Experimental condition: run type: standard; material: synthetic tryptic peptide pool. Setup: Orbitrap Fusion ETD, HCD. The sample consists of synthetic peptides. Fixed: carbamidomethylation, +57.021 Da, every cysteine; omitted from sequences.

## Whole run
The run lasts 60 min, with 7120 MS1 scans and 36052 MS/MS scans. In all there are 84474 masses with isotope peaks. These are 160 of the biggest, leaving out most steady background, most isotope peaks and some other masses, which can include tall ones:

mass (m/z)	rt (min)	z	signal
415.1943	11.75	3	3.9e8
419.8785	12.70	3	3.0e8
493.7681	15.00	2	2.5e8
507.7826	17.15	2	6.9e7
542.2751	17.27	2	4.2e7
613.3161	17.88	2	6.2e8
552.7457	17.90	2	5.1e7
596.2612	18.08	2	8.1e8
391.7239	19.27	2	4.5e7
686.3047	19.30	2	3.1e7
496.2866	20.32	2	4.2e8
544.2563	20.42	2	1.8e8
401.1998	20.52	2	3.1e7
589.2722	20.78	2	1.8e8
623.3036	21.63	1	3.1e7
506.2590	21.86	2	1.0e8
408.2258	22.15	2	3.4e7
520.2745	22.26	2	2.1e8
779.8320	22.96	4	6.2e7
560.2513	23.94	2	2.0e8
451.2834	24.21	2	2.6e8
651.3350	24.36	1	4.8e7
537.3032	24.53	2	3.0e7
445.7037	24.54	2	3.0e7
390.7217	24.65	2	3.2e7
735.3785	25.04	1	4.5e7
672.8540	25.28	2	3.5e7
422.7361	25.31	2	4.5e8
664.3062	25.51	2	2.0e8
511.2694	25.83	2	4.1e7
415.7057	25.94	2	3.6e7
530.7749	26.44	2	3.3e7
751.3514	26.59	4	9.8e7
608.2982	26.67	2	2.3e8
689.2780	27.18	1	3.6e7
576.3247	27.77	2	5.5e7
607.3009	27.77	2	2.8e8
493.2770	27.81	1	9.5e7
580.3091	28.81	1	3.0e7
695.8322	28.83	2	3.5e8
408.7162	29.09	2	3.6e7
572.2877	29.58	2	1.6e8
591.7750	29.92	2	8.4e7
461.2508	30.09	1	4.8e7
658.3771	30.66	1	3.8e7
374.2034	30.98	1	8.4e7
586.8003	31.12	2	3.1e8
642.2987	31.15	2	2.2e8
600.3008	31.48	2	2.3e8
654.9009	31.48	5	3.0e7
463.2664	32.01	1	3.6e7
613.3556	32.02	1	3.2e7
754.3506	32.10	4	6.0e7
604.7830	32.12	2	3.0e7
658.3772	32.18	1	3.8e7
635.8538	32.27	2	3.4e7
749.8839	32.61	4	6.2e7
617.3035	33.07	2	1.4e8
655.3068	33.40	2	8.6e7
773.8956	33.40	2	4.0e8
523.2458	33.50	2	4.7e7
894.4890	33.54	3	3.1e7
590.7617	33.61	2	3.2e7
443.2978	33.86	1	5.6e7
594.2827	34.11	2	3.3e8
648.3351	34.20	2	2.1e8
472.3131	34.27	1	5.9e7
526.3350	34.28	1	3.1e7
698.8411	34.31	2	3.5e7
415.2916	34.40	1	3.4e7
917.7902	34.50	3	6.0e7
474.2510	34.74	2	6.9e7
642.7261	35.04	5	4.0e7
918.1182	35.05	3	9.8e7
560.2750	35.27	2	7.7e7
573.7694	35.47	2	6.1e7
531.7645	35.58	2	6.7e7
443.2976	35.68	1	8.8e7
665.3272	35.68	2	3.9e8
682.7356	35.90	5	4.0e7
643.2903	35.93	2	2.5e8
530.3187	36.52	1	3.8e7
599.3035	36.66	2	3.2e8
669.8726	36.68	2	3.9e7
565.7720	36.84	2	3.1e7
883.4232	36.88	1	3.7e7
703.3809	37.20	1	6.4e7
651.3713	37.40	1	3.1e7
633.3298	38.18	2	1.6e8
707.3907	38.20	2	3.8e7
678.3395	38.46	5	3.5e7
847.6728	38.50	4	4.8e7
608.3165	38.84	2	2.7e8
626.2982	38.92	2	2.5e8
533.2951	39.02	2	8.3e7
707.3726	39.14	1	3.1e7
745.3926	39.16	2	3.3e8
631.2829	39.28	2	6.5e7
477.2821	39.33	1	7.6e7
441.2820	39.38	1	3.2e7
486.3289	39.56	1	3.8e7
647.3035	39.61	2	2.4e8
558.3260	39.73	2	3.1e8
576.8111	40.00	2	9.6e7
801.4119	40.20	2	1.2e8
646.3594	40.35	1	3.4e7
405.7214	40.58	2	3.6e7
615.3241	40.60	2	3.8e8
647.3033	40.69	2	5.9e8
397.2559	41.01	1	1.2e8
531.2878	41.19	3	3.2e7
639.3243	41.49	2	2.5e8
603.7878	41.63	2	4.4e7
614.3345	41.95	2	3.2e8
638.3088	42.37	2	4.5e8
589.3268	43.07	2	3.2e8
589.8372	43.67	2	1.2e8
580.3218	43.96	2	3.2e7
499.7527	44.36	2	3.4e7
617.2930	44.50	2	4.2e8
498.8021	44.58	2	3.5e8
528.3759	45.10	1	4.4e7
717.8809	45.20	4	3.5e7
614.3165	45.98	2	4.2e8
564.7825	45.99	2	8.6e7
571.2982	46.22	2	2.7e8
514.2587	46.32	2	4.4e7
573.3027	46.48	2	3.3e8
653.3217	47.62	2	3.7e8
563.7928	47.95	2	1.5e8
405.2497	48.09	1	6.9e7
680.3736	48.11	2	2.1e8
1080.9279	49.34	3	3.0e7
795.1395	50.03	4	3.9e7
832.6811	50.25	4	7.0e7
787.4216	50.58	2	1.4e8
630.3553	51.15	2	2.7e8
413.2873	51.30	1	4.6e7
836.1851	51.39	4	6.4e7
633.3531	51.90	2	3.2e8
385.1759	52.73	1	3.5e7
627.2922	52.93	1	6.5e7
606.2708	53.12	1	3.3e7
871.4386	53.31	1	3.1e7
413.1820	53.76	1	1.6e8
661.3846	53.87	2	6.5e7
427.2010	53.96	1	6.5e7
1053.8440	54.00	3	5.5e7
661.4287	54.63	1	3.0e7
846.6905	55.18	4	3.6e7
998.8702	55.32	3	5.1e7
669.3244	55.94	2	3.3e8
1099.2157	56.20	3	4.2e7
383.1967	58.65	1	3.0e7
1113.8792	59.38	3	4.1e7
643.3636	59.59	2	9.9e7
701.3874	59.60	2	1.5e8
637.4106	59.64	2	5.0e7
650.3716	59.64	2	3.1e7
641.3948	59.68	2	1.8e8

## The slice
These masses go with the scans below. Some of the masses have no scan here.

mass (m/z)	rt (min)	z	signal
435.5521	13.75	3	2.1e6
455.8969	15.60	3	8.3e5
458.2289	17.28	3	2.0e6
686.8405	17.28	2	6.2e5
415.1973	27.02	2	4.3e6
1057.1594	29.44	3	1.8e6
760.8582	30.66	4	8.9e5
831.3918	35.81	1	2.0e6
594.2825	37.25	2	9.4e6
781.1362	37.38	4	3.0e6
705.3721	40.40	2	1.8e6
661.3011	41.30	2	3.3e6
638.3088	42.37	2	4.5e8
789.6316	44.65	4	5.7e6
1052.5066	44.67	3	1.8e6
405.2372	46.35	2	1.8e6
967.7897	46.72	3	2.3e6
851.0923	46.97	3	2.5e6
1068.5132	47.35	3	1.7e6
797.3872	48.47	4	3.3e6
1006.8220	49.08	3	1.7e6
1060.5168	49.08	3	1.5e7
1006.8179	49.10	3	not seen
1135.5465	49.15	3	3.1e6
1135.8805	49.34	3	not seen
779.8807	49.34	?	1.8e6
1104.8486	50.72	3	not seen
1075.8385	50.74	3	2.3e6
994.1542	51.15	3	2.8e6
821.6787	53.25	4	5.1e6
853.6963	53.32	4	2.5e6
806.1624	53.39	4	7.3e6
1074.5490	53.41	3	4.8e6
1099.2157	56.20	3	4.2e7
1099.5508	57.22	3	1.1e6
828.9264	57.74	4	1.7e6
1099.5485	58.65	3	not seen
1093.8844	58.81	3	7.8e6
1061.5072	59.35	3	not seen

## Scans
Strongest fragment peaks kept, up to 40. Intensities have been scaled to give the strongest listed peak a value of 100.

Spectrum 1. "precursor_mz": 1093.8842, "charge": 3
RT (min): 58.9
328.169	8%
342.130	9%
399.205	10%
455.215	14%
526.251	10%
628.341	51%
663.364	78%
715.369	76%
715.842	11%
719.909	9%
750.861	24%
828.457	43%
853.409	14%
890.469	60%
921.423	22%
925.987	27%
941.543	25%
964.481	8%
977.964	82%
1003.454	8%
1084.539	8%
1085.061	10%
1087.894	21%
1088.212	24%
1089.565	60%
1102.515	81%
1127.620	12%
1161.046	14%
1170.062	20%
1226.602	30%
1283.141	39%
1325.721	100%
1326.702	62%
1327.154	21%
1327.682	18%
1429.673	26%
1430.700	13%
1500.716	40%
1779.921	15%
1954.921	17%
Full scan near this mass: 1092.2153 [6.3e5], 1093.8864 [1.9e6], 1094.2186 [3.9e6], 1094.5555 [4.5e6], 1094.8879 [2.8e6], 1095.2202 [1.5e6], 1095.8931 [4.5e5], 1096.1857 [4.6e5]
Match: SSYDAQTHLVPMVAPDELPTWILSPQDLR
Match probability: 0.90
Fragment ions: internal VPM 328.169 | internal PDE 342.130 | internal PMVA 399.205 | internal PDEL 455.215 | y5+ 628.341 | y11++ 663.364 | y6+ 715.369 | y12++ 719.909 | b14++ 750.861 | y7+ 828.457 | y15++ 890.469 | b17++ 921.423 | y16++ 925.987 | y8+ 941.543 | b18++ 977.964 | b9+ 1003.454 | precursor-NH3+++ 1088.212 | y19++ 1089.565 | b10+ 1102.515 | y9+ 1127.620 | b21-H2O++ 1161.046 | b21++ 1170.062 | b22++ 1226.602 | b23++ 1283.141 | y11+ 1325.721 | b13+ 1429.673 | b26-NH3++ 1430.700 | b14+ 1500.716 | y15+ 1779.921 | b18+ 1954.921

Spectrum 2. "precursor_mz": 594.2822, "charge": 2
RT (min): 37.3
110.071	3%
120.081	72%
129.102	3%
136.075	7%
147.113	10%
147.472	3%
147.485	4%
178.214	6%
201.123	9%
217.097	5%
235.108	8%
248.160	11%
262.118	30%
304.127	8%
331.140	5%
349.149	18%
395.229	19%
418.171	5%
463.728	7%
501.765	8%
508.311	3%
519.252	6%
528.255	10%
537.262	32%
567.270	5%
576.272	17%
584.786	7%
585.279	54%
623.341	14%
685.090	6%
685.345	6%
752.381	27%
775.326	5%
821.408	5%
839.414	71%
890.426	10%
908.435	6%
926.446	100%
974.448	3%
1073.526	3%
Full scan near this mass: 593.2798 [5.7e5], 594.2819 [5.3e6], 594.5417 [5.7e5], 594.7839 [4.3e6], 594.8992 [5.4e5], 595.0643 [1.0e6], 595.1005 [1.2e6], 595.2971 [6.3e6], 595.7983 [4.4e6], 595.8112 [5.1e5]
Match: no reliable match

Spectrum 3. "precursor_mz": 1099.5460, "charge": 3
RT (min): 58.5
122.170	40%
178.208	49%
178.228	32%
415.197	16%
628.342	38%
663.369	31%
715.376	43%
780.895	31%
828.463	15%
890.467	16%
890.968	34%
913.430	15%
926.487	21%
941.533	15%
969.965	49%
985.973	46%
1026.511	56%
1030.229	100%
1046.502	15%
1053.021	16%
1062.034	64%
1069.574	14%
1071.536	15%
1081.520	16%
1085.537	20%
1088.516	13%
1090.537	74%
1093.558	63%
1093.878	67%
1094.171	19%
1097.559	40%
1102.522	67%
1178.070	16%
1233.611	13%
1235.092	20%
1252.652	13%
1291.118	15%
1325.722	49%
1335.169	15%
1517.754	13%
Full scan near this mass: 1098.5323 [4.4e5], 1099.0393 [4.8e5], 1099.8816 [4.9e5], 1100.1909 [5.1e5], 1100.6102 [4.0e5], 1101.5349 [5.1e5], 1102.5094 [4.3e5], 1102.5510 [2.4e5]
Match: SSYDAQTHLVPM[+15.9949]VAPDELPTWILSPQDLR picked at isotope +1
Match probability: 0.90
Fragment ions: internal PM[+15.9949]VA 415.197 | y5+ 628.342 | y11++ 663.369 | y6+ 715.376 | y7+ 828.463 | y15++ 890.467 | y15++ isotope 890.968 | y8+ 941.533 | b18++ 985.973 | precursor-NH3+++ 1093.558 | precursor-NH3+++ isotope 1093.878 | y19++ 1097.559 | b10+ 1102.522 | b21++ 1178.070 | b23++ 1291.118 | y11+ 1325.722

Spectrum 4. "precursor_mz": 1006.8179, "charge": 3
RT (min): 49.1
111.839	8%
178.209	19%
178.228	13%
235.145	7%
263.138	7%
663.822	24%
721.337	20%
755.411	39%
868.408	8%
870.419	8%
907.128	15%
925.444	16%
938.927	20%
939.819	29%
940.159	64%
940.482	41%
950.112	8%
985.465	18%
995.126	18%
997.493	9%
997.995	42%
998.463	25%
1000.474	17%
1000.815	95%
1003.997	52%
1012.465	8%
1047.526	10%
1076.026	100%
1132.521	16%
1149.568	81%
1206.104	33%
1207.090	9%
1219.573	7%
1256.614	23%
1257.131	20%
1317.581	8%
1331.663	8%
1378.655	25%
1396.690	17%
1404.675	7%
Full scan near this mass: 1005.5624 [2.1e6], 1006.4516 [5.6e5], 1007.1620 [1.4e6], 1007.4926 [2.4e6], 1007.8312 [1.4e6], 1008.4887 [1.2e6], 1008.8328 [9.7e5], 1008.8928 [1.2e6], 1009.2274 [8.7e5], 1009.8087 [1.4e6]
Match: YVDETLFGSPAGTRPTPPDFDPPWVEK
Match probability: 0.90
Fragment ions: a2+ 235.145 | b2+ 263.138 | y11++ 663.822 | b6+ 721.337 | y6+ 755.411 | b7+ 868.408 | y7+ 870.419 | b8+ 925.444 | y8-NH3+ 1000.474 | precursor-H2O+++ 1000.815 | y18++ 1003.997 | b9+ 1012.465 | y19++ 1047.526 | y20++ 1076.026 | y9+ 1132.521 | y21++ 1149.568 | y22++ 1206.104 | b12-H2O+ 1219.573 | y23++ 1256.614 | y23++ isotope 1257.131 | y25++ 1378.655

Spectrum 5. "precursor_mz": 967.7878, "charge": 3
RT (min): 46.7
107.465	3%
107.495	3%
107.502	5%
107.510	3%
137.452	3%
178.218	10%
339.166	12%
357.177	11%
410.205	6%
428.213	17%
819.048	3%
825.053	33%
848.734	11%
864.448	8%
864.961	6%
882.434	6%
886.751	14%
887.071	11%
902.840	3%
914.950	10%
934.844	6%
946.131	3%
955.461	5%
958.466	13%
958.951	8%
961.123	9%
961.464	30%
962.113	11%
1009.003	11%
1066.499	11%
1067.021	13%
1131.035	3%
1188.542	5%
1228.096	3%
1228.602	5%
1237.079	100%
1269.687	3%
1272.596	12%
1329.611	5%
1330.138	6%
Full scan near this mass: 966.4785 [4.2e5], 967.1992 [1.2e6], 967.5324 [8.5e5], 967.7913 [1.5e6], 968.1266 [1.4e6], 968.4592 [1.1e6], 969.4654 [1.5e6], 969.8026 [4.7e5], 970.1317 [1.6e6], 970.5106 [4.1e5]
Match: ELNAPDEDGMTPTLWAAYHGNLESLR picked at isotope +1
Match probability: 0.80
Fragment ions: b3-H2O+ 339.166 | b3+ 357.177 | b4-H2O+ 410.205 | b4+ 428.213 | y23+++ 848.734 | y15++ 864.448 | y15++ isotope 864.961 | y24+++ 886.751 | y24+++ isotope 887.071 | precursor-H2O+++ 961.464 | y18++ 1009.003 | y19++ 1066.499 | y20++ 1131.035 | y21++ 1188.542 | y22++ 1237.079 | y23++ 1272.596 | y24++ 1329.611

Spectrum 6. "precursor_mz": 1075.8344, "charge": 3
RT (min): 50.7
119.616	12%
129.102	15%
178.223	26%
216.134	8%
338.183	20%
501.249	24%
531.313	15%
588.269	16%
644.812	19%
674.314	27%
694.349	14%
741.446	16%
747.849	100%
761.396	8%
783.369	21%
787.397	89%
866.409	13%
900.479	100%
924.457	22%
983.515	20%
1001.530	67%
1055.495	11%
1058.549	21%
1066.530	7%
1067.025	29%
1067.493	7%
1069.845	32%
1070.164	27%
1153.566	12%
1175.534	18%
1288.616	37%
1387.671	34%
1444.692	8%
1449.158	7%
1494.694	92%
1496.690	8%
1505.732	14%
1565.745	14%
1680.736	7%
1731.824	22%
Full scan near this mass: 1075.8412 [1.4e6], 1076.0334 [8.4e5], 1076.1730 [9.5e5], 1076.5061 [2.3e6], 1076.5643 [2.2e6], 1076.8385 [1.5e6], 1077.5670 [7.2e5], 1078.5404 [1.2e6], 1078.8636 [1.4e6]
Match: YQVSLHCTWLVGTDAPEDTQYFLYYR
Match probability: 0.90
Fragment ions: y2+ 338.183 | y3+ 501.249 | b9++ 588.269 | b10++ 644.812 | b11++ 694.349 | y11++ 747.849 | y5+ 761.396 | y12++ 783.369 | b15++ 866.409 | y6+ 924.457 | precursor-H2O+++ 1069.845 | precursor-NH3+++ 1070.164 | y8+ 1153.566 | b9+ 1175.534 | b10+ 1288.616 | b11+ 1387.671 | b12+ 1444.692 | y11+ 1494.694 | y12+ 1565.745 | y13+ 1680.736 | b15+ 1731.824

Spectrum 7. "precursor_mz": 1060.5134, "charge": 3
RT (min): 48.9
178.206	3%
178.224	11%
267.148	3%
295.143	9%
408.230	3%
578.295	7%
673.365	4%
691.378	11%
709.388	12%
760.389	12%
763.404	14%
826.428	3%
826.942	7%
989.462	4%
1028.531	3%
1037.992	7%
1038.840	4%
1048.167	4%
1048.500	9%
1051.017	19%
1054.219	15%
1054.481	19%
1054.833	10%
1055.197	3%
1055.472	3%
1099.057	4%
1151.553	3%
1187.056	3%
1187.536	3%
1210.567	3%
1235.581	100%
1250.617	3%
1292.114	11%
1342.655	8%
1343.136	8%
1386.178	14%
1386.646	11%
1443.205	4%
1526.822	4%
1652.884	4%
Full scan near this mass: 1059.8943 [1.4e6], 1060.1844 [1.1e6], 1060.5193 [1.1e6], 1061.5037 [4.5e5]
Match: FFLSTLPASGECQWHYANPLVPSSSSPAK picked at isotope +1
Match probability: 0.90
Fragment ions: a2+ 267.148 | b2+ 295.143 | b3+ 408.230 | b5-H2O+ 578.295 | b6-H2O+ 691.378 | b6+ 709.388 | y8+ 760.389 | b17-H2O++ 989.462 | precursor-H2O+++ 1054.219 | precursor-NH3+++ 1054.481 | precursor-NH3+++ isotope 1054.833 | b18++ 1055.472 | y21++ 1151.553 | y22++ 1187.056 | y23++ 1235.581 | y24++ 1292.114 | y25++ 1342.655 | y25++ isotope 1343.136 | y26++ 1386.178

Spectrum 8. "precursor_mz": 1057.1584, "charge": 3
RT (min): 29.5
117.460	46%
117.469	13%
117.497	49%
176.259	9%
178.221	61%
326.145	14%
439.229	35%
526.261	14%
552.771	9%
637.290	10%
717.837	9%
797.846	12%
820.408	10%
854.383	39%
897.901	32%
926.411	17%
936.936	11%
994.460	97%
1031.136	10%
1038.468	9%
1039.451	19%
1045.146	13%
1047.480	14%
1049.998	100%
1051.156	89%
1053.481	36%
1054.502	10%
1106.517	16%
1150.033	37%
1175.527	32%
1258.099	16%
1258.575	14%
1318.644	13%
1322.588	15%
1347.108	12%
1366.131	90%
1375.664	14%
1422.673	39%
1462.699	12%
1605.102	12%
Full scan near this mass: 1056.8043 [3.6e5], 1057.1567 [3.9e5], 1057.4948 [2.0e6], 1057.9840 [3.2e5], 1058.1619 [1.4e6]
Match: STHLSESESLPEHCLSGPSSQVQVDTTEK
Match probability: 0.99
Fragment ions: b3+ 326.145 | b4+ 439.229 | b5+ 526.261 | b6-H2O+ 637.290 | b13++ 717.837 | b14++ 797.846 | y7+ 820.408 | b15++ 854.383 | b16++ 897.901 | b17++ 926.411 | y17++ 936.936 | y27+++ 994.460 | y19++ 1049.998 | precursor-H2O+++ 1051.156 | b10-H2O+ 1053.481 | y20++ 1106.517 | y21++ 1150.033 | b22++ 1175.527 | y23++ 1258.099 | y12+ 1318.644 | y24++ 1322.588 | y25++ 1366.131 | y13+ 1375.664 | y26++ 1422.673 | y14+ 1462.699

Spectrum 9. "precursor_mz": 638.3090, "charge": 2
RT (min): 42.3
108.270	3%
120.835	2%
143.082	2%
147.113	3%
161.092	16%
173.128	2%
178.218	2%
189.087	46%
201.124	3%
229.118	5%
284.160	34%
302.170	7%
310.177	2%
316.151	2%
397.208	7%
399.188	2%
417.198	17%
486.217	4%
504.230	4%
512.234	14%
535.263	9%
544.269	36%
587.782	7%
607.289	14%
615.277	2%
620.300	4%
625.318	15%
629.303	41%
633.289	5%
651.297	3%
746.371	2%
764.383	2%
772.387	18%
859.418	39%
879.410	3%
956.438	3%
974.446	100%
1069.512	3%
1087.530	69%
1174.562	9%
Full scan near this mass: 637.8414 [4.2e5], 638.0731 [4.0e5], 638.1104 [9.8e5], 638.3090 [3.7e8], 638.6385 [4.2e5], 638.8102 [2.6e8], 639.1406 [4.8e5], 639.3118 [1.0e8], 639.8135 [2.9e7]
Match: no confident match

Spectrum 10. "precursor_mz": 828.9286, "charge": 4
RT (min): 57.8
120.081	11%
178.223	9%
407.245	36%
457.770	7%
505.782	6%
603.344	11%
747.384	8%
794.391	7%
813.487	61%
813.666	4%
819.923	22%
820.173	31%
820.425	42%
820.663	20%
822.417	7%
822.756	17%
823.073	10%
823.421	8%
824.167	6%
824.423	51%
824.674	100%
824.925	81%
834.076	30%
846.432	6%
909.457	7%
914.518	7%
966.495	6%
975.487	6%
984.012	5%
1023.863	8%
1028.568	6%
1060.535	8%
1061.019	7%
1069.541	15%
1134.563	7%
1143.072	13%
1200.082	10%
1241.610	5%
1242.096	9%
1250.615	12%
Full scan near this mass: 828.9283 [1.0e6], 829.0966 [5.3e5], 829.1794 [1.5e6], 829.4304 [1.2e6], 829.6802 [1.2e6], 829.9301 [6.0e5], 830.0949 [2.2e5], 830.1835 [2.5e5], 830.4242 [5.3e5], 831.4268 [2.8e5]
Match: QVLSDLQRDLDSHTLIMGDFNTPLSILDR
Match probability: 0.60
Fragment ions: immonium F 120.081 | y7++ 407.245 | y8++ 457.770 | y9-H2O++ 505.782 | y5+ 603.344 | y7+ 813.487 | precursor-H2O++++ 824.423 | precursor-NH3++++ 824.674 | precursor-NH3++++ isotope 824.925 | b22+++ 834.076 | b16-NH3++ 909.457 | y8+ 914.518 | y9+ 1028.568 | b19-H2O++ 1060.535 | b19-NH3++ 1061.019 | b19++ 1069.541 | b20-NH3++ 1134.563 | b20++ 1143.072 | b21++ 1200.082 | b22-H2O++ 1241.610 | b22-NH3++ 1242.096 | b22++ 1250.615

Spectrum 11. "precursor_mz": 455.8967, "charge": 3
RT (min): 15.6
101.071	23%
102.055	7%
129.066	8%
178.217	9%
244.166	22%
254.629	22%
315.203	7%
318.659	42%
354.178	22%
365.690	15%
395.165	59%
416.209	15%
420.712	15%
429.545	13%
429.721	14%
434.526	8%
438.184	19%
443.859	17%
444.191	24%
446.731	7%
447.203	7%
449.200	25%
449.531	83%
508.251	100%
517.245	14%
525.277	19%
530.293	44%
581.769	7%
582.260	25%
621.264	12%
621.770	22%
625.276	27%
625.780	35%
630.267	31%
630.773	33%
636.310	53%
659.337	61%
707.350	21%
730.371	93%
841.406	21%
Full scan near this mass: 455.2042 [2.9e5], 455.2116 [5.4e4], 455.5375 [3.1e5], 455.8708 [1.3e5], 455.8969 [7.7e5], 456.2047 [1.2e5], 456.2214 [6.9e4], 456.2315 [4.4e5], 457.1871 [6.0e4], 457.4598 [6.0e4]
Match: no peptide assigned

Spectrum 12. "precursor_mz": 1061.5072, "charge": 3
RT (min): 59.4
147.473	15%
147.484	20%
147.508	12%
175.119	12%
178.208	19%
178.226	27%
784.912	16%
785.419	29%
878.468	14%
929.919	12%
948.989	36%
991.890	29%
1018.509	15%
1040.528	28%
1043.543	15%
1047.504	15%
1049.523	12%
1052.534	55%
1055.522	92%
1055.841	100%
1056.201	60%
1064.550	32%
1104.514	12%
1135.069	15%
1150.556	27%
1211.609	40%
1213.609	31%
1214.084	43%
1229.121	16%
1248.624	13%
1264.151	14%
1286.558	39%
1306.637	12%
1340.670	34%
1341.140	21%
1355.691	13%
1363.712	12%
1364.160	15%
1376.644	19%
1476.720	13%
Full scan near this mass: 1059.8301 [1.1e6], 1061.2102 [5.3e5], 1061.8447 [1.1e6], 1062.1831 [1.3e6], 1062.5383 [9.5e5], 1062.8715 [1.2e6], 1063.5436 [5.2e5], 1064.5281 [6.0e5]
Match: ACAEAGQAGVHAYPSGSPFLFWEQYLGLR
Match probability: 0.90
Fragment ions: y1+ 175.119 | y12++ 784.912 | y12++ isotope 785.419 | y7+ 878.468 | b19++ 929.919 | y16++ 948.989 | y8-NH3+ 1047.504 | precursor-H2O+++ 1055.522 | precursor-NH3+++ 1055.841 | y8+ 1064.550 | y9+ 1211.609 | b13+ 1286.558 | y24++ 1340.670

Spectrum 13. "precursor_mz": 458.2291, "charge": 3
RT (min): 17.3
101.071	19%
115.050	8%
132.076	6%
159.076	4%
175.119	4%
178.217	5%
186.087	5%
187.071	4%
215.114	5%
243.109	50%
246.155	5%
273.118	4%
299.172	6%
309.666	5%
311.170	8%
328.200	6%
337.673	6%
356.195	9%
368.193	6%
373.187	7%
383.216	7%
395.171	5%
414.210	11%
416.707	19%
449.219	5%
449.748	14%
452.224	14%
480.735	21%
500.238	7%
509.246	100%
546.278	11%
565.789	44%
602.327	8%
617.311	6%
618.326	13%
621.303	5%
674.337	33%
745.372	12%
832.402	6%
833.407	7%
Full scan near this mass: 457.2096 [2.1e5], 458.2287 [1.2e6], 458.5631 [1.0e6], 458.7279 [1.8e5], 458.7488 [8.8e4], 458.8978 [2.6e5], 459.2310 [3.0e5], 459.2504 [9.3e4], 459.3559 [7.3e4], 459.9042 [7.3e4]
Match: GGQLGGASAGAYHAR
Match probability: 0.99
Fragment ions: immonium Q 101.071 | b2+ 115.050 | internal AS 159.076 | y1+ 175.119 | internal GQ 186.087 | a3+ 215.114 | b3+ 243.109 | y2+ 246.155 | internal GGAS 273.118 | internal GQL 299.172 | a4+ 328.200 | y6++ 337.673 | b4+ 356.195 | y7++ 373.187 | y3+ 383.216 | y8++ 416.707 | y9++ 452.224 | y10++ 480.735 | y11-H2O++ 500.238 | y11++ 509.246 | y4+ 546.278 | y12++ 565.789 | y5+ 617.311 | y13-NH3++ 621.303 | y6+ 674.337 | y7+ 745.372 | y8+ 832.402

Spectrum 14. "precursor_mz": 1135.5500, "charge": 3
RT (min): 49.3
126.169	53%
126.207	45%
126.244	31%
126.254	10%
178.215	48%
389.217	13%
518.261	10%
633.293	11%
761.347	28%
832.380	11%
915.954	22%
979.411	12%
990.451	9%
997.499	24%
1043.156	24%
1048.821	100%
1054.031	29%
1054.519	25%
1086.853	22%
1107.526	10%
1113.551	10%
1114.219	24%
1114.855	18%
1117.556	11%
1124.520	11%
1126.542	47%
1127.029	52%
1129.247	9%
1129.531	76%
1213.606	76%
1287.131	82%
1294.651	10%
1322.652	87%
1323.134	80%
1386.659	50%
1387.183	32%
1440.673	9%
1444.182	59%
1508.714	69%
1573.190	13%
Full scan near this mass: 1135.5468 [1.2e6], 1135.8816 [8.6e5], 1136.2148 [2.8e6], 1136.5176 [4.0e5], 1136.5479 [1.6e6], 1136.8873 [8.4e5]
Match: FLQEDQAM[+15.9949]GVYLYGELMVSEDARQQQLAR
Match probability: 0.90
Fragment ions: b3+ 389.217 | b4+ 518.261 | b5+ 633.293 | b6+ 761.347 | b7+ 832.380 | y16++ 915.954 | b8+ 979.411 | y17++ 997.499 | y27+++ 1048.821 | y18++ 1054.031 | y18++ isotope 1054.519 | precursor-CH4SO+++ 1114.219 | y19-H2O++ 1126.542 | y19-NH3++ 1127.029 | precursor-H2O+++ 1129.531 | y21++ 1213.606 | y22++ 1287.131 | y23++ 1322.652 | y23++ isotope 1323.134 | y24++ 1386.659 | y24++ isotope 1387.183 | y25++ 1444.182 | y26++ 1508.714

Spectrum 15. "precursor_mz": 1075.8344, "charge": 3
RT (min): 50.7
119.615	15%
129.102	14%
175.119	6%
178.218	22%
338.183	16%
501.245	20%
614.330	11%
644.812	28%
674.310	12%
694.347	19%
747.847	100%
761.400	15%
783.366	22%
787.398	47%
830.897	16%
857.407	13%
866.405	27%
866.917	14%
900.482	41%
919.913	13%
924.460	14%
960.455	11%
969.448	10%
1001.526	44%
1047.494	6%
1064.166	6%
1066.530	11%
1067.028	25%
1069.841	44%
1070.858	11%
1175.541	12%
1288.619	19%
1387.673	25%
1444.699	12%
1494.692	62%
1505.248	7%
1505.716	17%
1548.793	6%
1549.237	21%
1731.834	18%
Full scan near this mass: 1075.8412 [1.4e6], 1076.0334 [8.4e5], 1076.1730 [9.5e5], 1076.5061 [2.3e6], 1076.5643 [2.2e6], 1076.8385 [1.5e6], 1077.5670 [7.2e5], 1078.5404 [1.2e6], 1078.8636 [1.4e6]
The same precursor as scan 6 and at about the same time. Recurring here: scan 6's b15++, y2+, y3+, y5+, y6+, y11+, y11++ and y12++.
Match: YQVSLHCTWLVGTDAPEDTQYFLYYR
Match probability: 0.90
Fragment ions: y1+ 175.119 | y2+ 338.183 | y3+ 501.245 | y4+ 614.330 | b10++ 644.812 | b11++ 694.347 | y11++ 747.847 | y5+ 761.400 | y12++ 783.366 | b14++ 830.897 | b15-H2O++ 857.407 | b15++ 866.405 | b15++ isotope 866.917 | y15++ 919.913 | y6+ 924.460 | y16-H2O++ 960.455 | y16++ 969.448 | precursor-H2O+++ 1069.841 | b9+ 1175.541 | b10+ 1288.619 | b11+ 1387.673 | b12+ 1444.699 | y11+ 1494.692 | b15+ 1731.834

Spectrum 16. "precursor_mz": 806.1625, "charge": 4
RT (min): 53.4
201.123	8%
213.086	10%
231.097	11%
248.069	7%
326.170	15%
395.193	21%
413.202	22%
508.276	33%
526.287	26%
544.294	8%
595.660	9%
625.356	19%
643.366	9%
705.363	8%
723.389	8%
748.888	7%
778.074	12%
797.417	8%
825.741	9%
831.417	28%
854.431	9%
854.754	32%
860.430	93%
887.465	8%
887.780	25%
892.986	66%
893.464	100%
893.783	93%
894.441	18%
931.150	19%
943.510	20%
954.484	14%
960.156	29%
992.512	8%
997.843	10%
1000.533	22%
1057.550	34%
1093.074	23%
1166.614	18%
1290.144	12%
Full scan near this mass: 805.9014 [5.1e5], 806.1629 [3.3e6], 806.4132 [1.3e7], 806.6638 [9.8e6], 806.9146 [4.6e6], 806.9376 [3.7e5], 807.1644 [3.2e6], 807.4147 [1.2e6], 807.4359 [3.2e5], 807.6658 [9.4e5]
Match: ETLSLVSCFANNTPLEHLDLSQNLLQHK
Match probability: 0.90
Fragment ions: internal LS 201.123 | b2-H2O+ 213.086 | b2+ 231.097 | internal SC 248.069 | b3-H2O+ 326.170 | b4-H2O+ 413.202 | b5-H2O+ 526.287 | b5+ 544.294 | y15+++ 595.660 | b6-H2O+ 625.356 | b6+ 643.366 | y18+++ 705.363 | y12++ 723.389 | y20+++ 778.074 | y21+++ 831.417 | y22+++ 860.430 | y15++ 892.986 | y23+++ 893.464 | y23+++ isotope 893.783 | y24+++ 931.150 | y16++ 943.510 | y25+++ 960.156 | y26+++ 997.843 | y17++ 1000.533 | y18++ 1057.550 | y19++ 1093.074 | y20++ 1166.614 | y22++ 1290.144

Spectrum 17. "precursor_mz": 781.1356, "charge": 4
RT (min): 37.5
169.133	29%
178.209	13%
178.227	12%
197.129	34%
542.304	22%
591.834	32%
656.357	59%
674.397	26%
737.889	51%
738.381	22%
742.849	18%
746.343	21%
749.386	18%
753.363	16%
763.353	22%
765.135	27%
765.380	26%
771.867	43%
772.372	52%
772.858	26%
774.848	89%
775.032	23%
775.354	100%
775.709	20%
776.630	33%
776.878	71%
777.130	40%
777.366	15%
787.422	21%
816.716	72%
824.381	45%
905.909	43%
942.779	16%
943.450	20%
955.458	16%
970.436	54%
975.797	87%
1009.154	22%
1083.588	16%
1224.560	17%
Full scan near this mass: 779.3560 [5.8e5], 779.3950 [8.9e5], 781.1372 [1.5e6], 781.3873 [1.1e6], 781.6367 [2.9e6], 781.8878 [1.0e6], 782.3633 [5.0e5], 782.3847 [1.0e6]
Match: PVVQIHPPSGAVEYVGNM[+15.9949]TLTCHVEGGTR
Match probability: 0.90
Fragment ions: a2+ 169.133 | b2+ 197.129 | b11++ 542.304 | b12++ 591.834 | b13++ 656.357 | b6+ 674.397 | b14++ 737.889 | b14++ isotope 738.381 | y14-CH4SO++ 742.849 | y13++ 746.343 | precursor-CH4SO++++ 765.135 | precursor-CH4SO++++ isotope 765.380 | y14++ 774.848 | y14++ isotope 775.354 | precursor-H2O++++ 776.630 | precursor-NH3++++ 776.878 | precursor-NH3++++ isotope 777.130 | b15++ 787.422 | y23+++ 816.716 | y15++ 824.381 | y16++ 905.909 | y26+++ 942.779 | y17++ 970.436 | y27+++ 975.797 | b11+ 1083.588 | y23++ 1224.560

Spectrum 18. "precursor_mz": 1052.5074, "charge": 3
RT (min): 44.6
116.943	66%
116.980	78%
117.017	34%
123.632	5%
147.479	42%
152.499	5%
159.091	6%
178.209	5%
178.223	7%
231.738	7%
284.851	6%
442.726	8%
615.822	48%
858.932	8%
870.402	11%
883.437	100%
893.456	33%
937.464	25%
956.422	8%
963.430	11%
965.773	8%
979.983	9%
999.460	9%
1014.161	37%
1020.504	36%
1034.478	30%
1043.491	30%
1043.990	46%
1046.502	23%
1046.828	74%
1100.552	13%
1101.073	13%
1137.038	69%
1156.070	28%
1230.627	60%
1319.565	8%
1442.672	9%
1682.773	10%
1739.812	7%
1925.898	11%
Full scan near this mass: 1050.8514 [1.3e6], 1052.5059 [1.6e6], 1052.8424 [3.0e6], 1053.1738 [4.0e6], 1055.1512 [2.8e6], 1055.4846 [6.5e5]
Match: DTEGPRQGDLEAGLGWGWPLHPGSNQGAPR
Match probability: 0.90
Fragment ions: immonium W 159.091 | y12++ 615.822 | y16++ 858.932 | b17++ 870.402 | y9+ 883.437 | y27+++ 937.464 | b9+ 956.422 | b18++ 963.430 | y29+++ 1014.161 | y10+ 1020.504 | y20++ 1043.990 | precursor-H2O+++ 1046.502 | precursor-NH3+++ 1046.828 | y21++ 1100.552 | b21++ 1137.038 | y12+ 1230.627 | b28++ 1442.672 | b16+ 1682.773 | b17+ 1739.812 | b18+ 1925.898

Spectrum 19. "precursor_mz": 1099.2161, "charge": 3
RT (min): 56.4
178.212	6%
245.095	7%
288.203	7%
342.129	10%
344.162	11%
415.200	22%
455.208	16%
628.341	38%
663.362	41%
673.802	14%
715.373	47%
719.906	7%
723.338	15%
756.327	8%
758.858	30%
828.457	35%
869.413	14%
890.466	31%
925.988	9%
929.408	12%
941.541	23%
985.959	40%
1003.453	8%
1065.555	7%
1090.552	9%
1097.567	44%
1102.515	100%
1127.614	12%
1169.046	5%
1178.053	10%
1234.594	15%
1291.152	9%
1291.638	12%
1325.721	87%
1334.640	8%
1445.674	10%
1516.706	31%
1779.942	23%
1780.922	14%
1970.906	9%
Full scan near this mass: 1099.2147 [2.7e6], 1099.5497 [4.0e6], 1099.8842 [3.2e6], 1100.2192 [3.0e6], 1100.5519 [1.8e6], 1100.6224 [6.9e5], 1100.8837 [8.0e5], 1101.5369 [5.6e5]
Compared with scan 1, this peptide measures about 16.00 Da heavier. The peaks in common include scan 1's y8+, y9+, y11+, y11++, y12++, y15+, y15++ and y16++. Moved by the same mass, divided by the ion's charge: that scan's b13+ to 1445.674, b14+ to 1516.706, b14++ to 758.858, b17++ to 929.408, b18+ to 1970.906.
Match: SSYDAQTHLVPM[+15.9949]VAPDELPTWILSPQDLR
Match probability: 0.90
Fragment ions: internal PM[+15.9949] 245.095 | y2+ 288.203 | internal PDE 342.129 | internal VPM[+15.9949] 344.162 | internal PM[+15.9949]VA 415.200 | internal PDEL 455.208 | y5+ 628.341 | y11++ 663.362 | b12++ 673.802 | y6+ 715.373 | y12++ 719.906 | b13++ 723.338 | b14++ 758.858 | y7+ 828.457 | y15++ 890.466 | y16++ 925.988 | b17++ 929.408 | y8+ 941.541 | b18++ 985.959 | b9+ 1003.453 | y19-CH4SO++ 1065.555 | y19++ 1097.567 | b10+ 1102.515 | y9+ 1127.614 | b21-H2O++ 1169.046 | b21++ 1178.053 | b22++ 1234.594 | y11+ 1325.721 | b24++ 1334.640 | b13+ 1445.674 | b14+ 1516.706 | y15+ 1779.942 | y15+ isotope 1780.922 | b18+ 1970.906

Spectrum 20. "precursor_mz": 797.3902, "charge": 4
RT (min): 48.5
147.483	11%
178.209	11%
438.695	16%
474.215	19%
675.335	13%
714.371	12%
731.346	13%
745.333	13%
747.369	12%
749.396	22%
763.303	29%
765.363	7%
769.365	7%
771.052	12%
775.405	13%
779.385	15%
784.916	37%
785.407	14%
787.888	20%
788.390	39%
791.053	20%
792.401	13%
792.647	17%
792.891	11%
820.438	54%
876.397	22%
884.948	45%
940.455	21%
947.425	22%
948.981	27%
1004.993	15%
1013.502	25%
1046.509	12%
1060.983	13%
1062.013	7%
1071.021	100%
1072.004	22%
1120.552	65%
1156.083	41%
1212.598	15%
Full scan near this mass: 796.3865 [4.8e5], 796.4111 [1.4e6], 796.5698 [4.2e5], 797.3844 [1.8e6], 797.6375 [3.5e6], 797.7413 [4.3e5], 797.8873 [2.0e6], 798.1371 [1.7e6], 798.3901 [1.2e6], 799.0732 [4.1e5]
Match: MATDSWALAVDEQEAAAESLSNLHLKEEK
Match probability: 0.90
Fragment ions: y20+++ 747.369 | y13++ 749.396 | b7+ 763.303 | y21+++ 771.052 | y14++ 784.916 | y14++ isotope 785.407 | precursor-H2O++++ 792.891 | y15++ 820.438 | b8+ 876.397 | y16++ 884.948 | y17-NH3++ 940.455 | b9+ 947.425 | y17++ 948.981 | y18-NH3++ 1004.993 | y18++ 1013.502 | b10+ 1046.509 | y19-H2O++ 1062.013 | y19++ 1071.021 | y20++ 1120.552 | y21++ 1156.083 | y22++ 1212.598

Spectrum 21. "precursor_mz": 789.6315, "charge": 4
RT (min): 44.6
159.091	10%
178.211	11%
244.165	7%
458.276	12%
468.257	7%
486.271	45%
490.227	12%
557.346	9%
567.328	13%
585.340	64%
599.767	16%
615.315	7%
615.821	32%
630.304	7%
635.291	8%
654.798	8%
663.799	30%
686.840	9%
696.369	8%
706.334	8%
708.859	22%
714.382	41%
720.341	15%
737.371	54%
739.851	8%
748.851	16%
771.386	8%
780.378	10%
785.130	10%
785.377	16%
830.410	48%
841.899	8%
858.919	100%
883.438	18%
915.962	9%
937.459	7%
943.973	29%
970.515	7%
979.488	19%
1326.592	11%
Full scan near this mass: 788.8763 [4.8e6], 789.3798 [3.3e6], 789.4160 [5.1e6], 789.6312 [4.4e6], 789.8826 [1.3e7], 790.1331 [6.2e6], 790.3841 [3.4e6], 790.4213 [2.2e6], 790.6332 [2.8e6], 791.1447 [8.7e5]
Same neutral mass as scan 18, at another charge and at about the same time. The peaks in common include that scan's y9+, y12++, y16++ and y27+++.
Match: DTEGPRQGDLEAGLGWGWPLHPGSNQGAPR
Match probability: 0.90
Fragment ions: immonium W 159.091 | b11++ 599.767 | y12++ 615.821 | b12++ 635.291 | b13-H2O++ 654.798 | b13++ 663.799 | y13++ 708.859 | b14++ 720.341 | y14++ 737.371 | b15-H2O++ 739.851 | b15++ 748.851 | precursor-H2O++++ 785.130 | precursor-NH3++++ 785.377 | y15++ 830.410 | b16++ 841.899 | y16++ 858.919 | y9+ 883.438 | y27+++ 937.459 | y18++ 943.973 | y19++ 979.488 | b13+ 1326.592

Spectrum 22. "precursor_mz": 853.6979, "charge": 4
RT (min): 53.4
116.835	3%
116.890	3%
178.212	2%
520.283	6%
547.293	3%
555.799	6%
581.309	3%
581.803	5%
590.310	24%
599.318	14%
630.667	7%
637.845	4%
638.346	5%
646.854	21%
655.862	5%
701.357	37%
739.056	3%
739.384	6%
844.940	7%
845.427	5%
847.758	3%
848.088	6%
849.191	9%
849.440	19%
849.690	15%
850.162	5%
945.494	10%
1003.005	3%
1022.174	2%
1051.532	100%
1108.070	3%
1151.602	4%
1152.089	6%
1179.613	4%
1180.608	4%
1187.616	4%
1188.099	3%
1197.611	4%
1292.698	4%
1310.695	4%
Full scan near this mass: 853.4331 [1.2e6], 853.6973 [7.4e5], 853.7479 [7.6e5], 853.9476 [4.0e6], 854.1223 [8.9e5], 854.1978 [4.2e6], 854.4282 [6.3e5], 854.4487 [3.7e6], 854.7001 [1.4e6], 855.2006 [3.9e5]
Match: QAEIAHLYIASLPDPQEATACLELKFNQIK
Match probability: 0.60
Fragment ions: b9++ 520.283 | b10-NH3++ 547.293 | b10++ 555.799 | b11-H2O++ 590.310 | b11++ 599.318 | y16+++ 630.667 | y10-H2O++ 637.845 | y10-NH3++ 638.346 | y10++ 646.854 | b12++ 655.862 | y18+++ 701.357 | y19+++ 739.056 | y19+++ isotope 739.384 | precursor-H2O++++ 849.191 | precursor-NH3++++ 849.440 | precursor-NH3++++ isotope 849.690 | y16++ 945.494 | y17++ 1003.005 | y18++ 1051.532 | y19++ 1108.070 | y20++ 1151.602 | y20++ isotope 1152.089 | b11-H2O+ 1179.613 | b11-NH3+ 1180.608 | b22-H2O++ 1188.099 | b11+ 1197.611 | y10+ 1292.698 | b12+ 1310.695

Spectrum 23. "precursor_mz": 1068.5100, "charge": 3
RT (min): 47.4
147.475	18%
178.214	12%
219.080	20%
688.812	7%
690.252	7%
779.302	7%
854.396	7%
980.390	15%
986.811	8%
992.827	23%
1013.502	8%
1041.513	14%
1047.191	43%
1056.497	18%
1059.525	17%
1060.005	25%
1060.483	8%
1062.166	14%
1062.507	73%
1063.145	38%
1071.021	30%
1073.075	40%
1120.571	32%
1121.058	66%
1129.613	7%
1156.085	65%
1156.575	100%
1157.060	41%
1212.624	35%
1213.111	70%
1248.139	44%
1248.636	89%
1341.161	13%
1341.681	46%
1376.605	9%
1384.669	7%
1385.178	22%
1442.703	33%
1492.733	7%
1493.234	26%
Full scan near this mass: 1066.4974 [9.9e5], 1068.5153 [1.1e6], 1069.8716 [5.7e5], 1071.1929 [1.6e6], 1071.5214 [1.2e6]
Match: M[+15.9949]ATDSWALAVDEQEAAAESLSNLHLKEEK picked at isotope +1
Match probability: 0.25
Could also be: M[+15.9949]ATDSWALAVDEQ[+0.9840]EAAAESLSNLHLKEEK (prob. 0.15); M[+15.9949]ATDSWALAVDEQEAAAESLSN[+0.9840]LHLKEEK (prob. 0.15)
Fragment ions for the first candidate: b2+ 219.080 | b6-H2O+ 690.252 | b7+ 779.302 | y18++ 1013.502 | precursor-H2O+++ 1062.166 | b10+ 1062.507 | y19++ 1071.021 | y20++ 1120.571 | y20++ isotope 1121.058 | y21++ 1156.085 | y21++ isotope 1156.575 | y21++ 2nd isotope 1157.060 | y22++ 1212.624 | y22++ isotope 1213.111 | y23++ 1248.139 | y23++ isotope 1248.636 | y24++ 1341.161 | y24++ isotope 1341.681 | y25++ 1384.669 | y25++ isotope 1385.178 | y27++ 1492.733 | y27++ isotope 1493.234

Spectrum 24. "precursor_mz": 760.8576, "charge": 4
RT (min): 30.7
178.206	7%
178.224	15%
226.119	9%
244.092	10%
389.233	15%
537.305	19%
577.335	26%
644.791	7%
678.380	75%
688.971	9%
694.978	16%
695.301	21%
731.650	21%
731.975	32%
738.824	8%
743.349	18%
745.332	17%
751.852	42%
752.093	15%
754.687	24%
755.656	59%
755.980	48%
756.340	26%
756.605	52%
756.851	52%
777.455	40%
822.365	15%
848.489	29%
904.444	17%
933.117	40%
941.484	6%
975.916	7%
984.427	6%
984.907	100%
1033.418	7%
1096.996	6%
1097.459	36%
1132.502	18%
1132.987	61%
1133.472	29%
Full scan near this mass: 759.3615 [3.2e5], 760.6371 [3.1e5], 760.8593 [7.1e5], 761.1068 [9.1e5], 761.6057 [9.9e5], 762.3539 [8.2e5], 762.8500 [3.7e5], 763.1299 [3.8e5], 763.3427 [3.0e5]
Match: QSEDRVELDSQSPHDEDPQAVTYAPVK
Match probability: 0.90
Fragment ions: y7++ 389.233 | y10++ 537.305 | y5+ 577.335 | y6+ 678.380 | b18+++ 688.971 | b19+++ 731.650 | b19+++ isotope 731.975 | precursor-H2O++++ 756.340 | precursor-NH3++++ 756.605 | precursor-NH3++++ isotope 756.851 | y7+ 777.455 | y8+ 848.489 | y17++ 941.484 | b17-NH3++ 975.916 | b17++ 984.427 | b19++ 1096.996 | b20++ 1132.502

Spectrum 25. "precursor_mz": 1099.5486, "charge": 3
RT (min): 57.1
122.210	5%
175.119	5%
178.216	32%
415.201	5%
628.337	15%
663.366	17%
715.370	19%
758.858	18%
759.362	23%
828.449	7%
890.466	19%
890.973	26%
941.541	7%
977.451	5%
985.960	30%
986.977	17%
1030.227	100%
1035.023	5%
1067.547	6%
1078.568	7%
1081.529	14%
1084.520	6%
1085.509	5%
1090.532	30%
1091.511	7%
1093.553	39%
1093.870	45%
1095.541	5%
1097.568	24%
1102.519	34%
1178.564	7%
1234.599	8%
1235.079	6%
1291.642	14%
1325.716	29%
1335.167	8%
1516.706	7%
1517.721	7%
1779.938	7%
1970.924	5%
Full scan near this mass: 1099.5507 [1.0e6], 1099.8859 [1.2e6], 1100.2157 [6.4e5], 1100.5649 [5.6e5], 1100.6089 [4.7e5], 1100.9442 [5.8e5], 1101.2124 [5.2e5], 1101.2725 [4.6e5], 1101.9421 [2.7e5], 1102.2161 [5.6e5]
Match: SSYDAQTHLVPM[+15.9949]VAPDELPTWILSPQDLR picked at isotope +1
Match probability: 0.90
Fragment ions: y1+ 175.119 | internal PM[+15.9949]VA 415.201 | y5+ 628.337 | y11++ 663.366 | y6+ 715.370 | b14++ 758.858 | b14++ isotope 759.362 | y7+ 828.449 | y15++ 890.466 | y15++ isotope 890.973 | y8+ 941.541 | b18-NH3++ 977.451 | b18++ 985.960 | b10-H2O+ 1084.520 | b10-NH3+ 1085.509 | precursor-NH3+++ 1093.553 | precursor-NH3+++ isotope 1093.870 | y19++ 1097.568 | b10+ 1102.519 | b22++ 1234.599 | y11+ 1325.716 | b14+ 1516.706 | b14+ isotope 1517.721 | y15+ 1779.938 | b18+ 1970.924

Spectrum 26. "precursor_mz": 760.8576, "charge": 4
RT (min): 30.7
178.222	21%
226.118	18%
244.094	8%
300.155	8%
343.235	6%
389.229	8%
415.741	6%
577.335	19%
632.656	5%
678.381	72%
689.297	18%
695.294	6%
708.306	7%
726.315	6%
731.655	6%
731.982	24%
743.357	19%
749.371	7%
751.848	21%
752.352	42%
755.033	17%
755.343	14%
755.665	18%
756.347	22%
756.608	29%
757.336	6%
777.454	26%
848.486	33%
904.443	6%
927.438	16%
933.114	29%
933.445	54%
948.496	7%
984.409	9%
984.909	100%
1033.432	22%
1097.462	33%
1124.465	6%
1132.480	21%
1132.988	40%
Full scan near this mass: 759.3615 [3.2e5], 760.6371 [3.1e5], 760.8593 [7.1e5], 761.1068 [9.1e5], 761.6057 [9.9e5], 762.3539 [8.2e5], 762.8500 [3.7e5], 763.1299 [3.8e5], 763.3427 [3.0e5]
The same precursor as scan 24 and at about the same time. The peaks in common include scan 24's b17++, b19+++, b20++, y5+, y6+, y7+, y7++ and y8+.
Match: QSEDRVELDSQSPHDEDPQAVTYAPVK
Match probability: 0.60
Fragment ions: y3+ 343.235 | y7++ 389.229 | y8-H2O++ 415.741 | y5+ 577.335 | y6+ 678.381 | b19+++ 731.655 | b20+++ 755.343 | b20+++ isotope 755.665 | precursor-H2O++++ 756.347 | precursor-NH3++++ 756.608 | y7+ 777.454 | y8+ 848.486 | b17++ 984.409 | b20++ 1132.480 | b20++ isotope 1132.988

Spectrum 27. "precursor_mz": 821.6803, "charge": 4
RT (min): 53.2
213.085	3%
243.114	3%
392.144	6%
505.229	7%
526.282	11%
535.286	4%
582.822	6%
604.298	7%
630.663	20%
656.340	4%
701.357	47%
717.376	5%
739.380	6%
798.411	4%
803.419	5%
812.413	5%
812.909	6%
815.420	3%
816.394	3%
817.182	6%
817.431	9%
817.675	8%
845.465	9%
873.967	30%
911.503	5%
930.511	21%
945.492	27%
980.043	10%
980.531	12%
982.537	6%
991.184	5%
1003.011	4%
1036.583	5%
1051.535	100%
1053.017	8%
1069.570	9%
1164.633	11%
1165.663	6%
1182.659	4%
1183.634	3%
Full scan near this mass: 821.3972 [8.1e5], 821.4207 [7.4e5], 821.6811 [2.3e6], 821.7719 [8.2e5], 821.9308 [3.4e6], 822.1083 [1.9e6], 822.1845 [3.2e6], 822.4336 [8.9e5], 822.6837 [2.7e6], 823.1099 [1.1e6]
Match: AEIAHLYIASLPDPQEATACLELKFNQIK
Match probability: 0.90
Fragment ions: internal PD 213.085 | b10-H2O++ 526.282 | b10++ 535.286 | b11-H2O++ 582.822 | y16+++ 630.663 | y18+++ 701.357 | b7+ 798.411 | precursor-H2O++++ 817.182 | precursor-NH3++++ 817.431 | precursor-NH3++++ isotope 817.675 | b8+ 911.503 | y16++ 945.492 | b9+ 982.537 | y17++ 1003.011 | y18++ 1051.535 | b10+ 1069.570 | b11-H2O+ 1164.633 | b11+ 1182.659

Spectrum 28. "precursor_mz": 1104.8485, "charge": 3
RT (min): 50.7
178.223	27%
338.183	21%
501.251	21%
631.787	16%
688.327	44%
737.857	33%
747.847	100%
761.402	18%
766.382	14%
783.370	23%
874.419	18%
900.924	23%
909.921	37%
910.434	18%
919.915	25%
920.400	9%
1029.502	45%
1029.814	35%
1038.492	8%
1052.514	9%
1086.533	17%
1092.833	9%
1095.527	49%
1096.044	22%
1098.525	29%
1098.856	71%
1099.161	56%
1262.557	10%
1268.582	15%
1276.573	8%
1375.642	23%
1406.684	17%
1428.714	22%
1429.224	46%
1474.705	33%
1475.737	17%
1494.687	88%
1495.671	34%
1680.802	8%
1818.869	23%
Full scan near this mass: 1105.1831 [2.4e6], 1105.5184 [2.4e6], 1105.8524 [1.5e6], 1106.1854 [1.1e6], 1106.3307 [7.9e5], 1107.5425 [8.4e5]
Against scan 6, this peptide measures about 87.04 Da heavier. The peaks in common include that scan's y2+, y3+, y5+, y11+, y11++ and y12++. Moved by the same mass, divided by the ion's charge: scan 6's b9+ to 1262.557 (b10+ here), b9++ to 631.787 (b10++ here), b10+ to 1375.642 (b11+ here), b10++ to 688.327 (b11++ here), b11+ to 1474.705 (b12+ here).
Match: SYQVSLHCTWLVGTDAPEDTQYFLYYR
Match probability: 0.90
Fragment ions: y2+ 338.183 | y3+ 501.251 | b10++ 631.787 | b11++ 688.327 | b12++ 737.857 | y11++ 747.847 | y5+ 761.402 | b13++ 766.382 | y12++ 783.370 | b15++ 874.419 | b16-H2O++ 900.924 | b16++ 909.921 | b16++ isotope 910.434 | y15++ 919.915 | y7+ 1052.514 | precursor-H2O+++ 1098.856 | precursor-NH3+++ 1099.161 | b10+ 1262.557 | y9+ 1268.582 | b22++ 1276.573 | b11+ 1375.642 | b24++ 1406.684 | b12+ 1474.705 | y11+ 1494.687 | y11+ isotope 1495.671 | y13+ 1680.802 | b16+ 1818.869

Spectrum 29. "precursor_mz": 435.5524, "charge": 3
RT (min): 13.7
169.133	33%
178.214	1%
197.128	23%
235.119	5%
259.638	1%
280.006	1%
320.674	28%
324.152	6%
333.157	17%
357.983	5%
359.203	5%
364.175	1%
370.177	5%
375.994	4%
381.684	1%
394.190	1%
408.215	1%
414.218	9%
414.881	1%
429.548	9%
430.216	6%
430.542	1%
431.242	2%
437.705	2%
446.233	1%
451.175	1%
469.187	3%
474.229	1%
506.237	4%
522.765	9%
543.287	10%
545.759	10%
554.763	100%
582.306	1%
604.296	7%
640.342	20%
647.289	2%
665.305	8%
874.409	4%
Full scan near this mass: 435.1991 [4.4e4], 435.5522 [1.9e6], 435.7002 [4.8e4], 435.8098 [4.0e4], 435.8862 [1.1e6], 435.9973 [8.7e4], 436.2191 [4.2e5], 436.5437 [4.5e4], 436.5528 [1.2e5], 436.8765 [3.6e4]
Match: PVPHSM[+15.9949]PPSPSR
Match probability: 0.99
Fragment ions: a2+ 169.133 | b2+ 197.128 | internal PH 235.119 | b5++ 259.638 | y6++ 320.674 | b6-H2O++ 324.152 | b6++ 333.157 | y3+ 359.203 | y10+++ 370.177 | b7++ 381.684 | y7++ 394.190 | precursor-CH4SO+++ 414.218 | precursor-H2O+++ 429.548 | b4+ 431.242 | y8++ 437.705 | y4+ 446.233 | internal PHSM[+15.9949] 469.187 | y9++ 506.237 | y10-CH4SO++ 522.765 | y5+ 543.287 | y10-H2O++ 545.759 | y10++ 554.763 | y11++ 604.296 | y6+ 640.342 | b6-H2O+ 647.289 | b6+ 665.305 | y8+ 874.409

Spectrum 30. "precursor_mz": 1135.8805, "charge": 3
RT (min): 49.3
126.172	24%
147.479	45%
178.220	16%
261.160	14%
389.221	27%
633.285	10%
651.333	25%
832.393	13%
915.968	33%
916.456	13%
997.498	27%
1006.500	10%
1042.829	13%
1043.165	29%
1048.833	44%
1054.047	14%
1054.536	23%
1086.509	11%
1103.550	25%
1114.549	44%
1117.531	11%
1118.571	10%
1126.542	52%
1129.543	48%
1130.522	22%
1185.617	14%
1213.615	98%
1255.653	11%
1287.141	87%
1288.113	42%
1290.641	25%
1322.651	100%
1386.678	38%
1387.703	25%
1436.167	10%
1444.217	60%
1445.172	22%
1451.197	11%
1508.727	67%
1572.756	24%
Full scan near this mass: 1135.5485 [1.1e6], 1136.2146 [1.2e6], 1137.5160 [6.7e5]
Match: FLQEDQAM[+15.9949]GVYLYGELMVSEDARQQQLAR picked at isotope +1
Match probability: 0.90
Fragment ions: b2+ 261.160 | b3+ 389.221 | b5+ 633.285 | y11++ 651.333 | b7+ 832.393 | y16++ 915.968 | y16++ isotope 916.456 | y17++ 997.498 | y27+++ 1048.833 | y18++ 1054.047 | y18++ isotope 1054.536 | b10-H2O+ 1117.531 | y19-H2O++ 1126.542 | precursor-H2O+++ 1129.543 | y21++ 1213.615 | y22++ 1287.141 | y23-CH4SO++ 1290.641 | y23++ 1322.651 | y24++ 1386.678 | y25++ 1444.217 | b25-NH3++ 1451.197 | y26++ 1508.727 | y27++ 1572.756

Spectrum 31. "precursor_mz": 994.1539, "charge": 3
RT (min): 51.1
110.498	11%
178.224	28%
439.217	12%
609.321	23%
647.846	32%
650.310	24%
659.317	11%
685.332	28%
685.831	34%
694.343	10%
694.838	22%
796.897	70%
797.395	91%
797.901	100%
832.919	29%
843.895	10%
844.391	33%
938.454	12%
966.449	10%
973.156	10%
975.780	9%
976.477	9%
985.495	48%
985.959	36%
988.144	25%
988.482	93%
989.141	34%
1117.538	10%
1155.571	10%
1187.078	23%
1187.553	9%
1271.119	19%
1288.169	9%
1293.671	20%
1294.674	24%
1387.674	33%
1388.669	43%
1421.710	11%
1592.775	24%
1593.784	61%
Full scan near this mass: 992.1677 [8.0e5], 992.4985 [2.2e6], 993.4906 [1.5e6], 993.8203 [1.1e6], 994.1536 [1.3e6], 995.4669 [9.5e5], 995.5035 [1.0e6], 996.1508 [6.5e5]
Match: MNTANSLCLGGTPASASSSSSRAAPLVTSGK
Match probability: 0.35
Fragment ions: y17++ 796.897 | y17++ isotope 797.395 | y17++ 2nd isotope 797.901 | precursor-H2O+++ 988.144 | y22++ 988.482 | b14+ 1388.669 | y17+ 1592.775

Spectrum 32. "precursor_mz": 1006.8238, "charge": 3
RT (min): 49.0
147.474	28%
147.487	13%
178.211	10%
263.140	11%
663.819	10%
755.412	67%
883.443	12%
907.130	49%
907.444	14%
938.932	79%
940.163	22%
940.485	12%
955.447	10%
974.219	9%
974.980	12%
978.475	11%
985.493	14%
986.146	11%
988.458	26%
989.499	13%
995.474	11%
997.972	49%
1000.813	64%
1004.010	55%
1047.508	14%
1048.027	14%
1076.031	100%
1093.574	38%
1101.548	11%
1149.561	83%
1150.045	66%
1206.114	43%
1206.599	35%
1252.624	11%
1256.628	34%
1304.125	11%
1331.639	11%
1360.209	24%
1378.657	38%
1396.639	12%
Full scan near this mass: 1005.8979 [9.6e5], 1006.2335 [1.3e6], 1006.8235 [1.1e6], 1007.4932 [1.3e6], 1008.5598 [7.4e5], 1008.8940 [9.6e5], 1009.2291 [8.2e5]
The same precursor as scan 4 and at about the same time. Shared peaks include scan 4's y11++, y18++, y19++, y20++, y21++, y22++, y23++ and y25++.
Match: YVDETLFGSPAGTRPTPPDFDPPWVEK
Match probability: 0.90
Fragment ions: b2+ 263.140 | y11++ 663.819 | y6+ 755.412 | b8-H2O+ 907.444 | y18-NH3++ 995.474 | precursor-H2O+++ 1000.813 | y18++ 1004.010 | y19++ 1047.508 | y19++ isotope 1048.027 | y20++ 1076.031 | y21++ 1149.561 | y21++ isotope 1150.045 | y22++ 1206.114 | y22++ isotope 1206.599 | y23++ 1256.628 | y25++ 1378.657

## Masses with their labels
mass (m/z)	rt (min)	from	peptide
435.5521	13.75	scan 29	PVPHSM[+15.9949]PPSPSR
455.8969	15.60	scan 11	unlabelled
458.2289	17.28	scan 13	GGQLGGASAGAYHAR
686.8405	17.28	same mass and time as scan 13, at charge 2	GGQLGGASAGAYHAR
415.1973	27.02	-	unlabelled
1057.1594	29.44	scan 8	STHLSESESLPEHCLSGPSSQVQVDTTEK
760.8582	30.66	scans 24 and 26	QSEDRVELDSQSPHDEDPQAVTYAPVK
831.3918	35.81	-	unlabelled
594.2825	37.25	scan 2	unlabelled
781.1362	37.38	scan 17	PVVQIHPPSGAVEYVGNM[+15.9949]TLTCHVEGGTR
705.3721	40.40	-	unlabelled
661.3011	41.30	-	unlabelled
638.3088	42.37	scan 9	unlabelled
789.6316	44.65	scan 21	DTEGPRQGDLEAGLGWGWPLHPGSNQGAPR
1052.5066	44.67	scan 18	DTEGPRQGDLEAGLGWGWPLHPGSNQGAPR
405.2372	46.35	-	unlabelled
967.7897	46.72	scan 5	ELNAPDEDGMTPTLWAAYHGNLESLR picked at isotope +1 (uncertain)
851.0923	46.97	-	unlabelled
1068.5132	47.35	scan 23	M[+15.9949]ATDSWALAVDEQEAAAESLSNLHLKEEK picked at isotope +1 (only a guess)
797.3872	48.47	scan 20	MATDSWALAVDEQEAAAESLSNLHLKEEK
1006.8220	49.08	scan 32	YVDETLFGSPAGTRPTPPDFDPPWVEK
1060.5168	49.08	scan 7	FFLSTLPASGECQWHYANPLVPSSSSPAK picked at isotope +1
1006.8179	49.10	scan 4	YVDETLFGSPAGTRPTPPDFDPPWVEK
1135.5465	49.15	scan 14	FLQEDQAM[+15.9949]GVYLYGELMVSEDARQQQLAR
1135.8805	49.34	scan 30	FLQEDQAM[+15.9949]GVYLYGELMVSEDARQQQLAR picked at isotope +1
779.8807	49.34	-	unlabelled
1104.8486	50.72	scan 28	SYQVSLHCTWLVGTDAPEDTQYFLYYR
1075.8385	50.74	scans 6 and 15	YQVSLHCTWLVGTDAPEDTQYFLYYR
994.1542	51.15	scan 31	MNTANSLCLGGTPASASSSSSRAAPLVTSGK (only a guess)
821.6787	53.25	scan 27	AEIAHLYIASLPDPQEATACLELKFNQIK
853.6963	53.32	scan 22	QAEIAHLYIASLPDPQEATACLELKFNQIK (uncertain)
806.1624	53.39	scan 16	ETLSLVSCFANNTPLEHLDLSQNLLQHK
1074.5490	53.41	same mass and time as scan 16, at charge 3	ETLSLVSCFANNTPLEHLDLSQNLLQHK
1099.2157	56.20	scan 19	SSYDAQTHLVPM[+15.9949]VAPDELPTWILSPQDLR
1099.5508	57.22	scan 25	SSYDAQTHLVPM[+15.9949]VAPDELPTWILSPQDLR picked at isotope +1
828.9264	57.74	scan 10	QVLSDLQRDLDSHTLIMGDFNTPLSILDR (uncertain)
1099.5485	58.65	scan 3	SSYDAQTHLVPM[+15.9949]VAPDELPTWILSPQDLR picked at isotope +1
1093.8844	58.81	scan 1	SSYDAQTHLVPMVAPDELPTWILSPQDLR
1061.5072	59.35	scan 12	ACAEAGQAGVHAYPSGSPFLFWEQYLGLR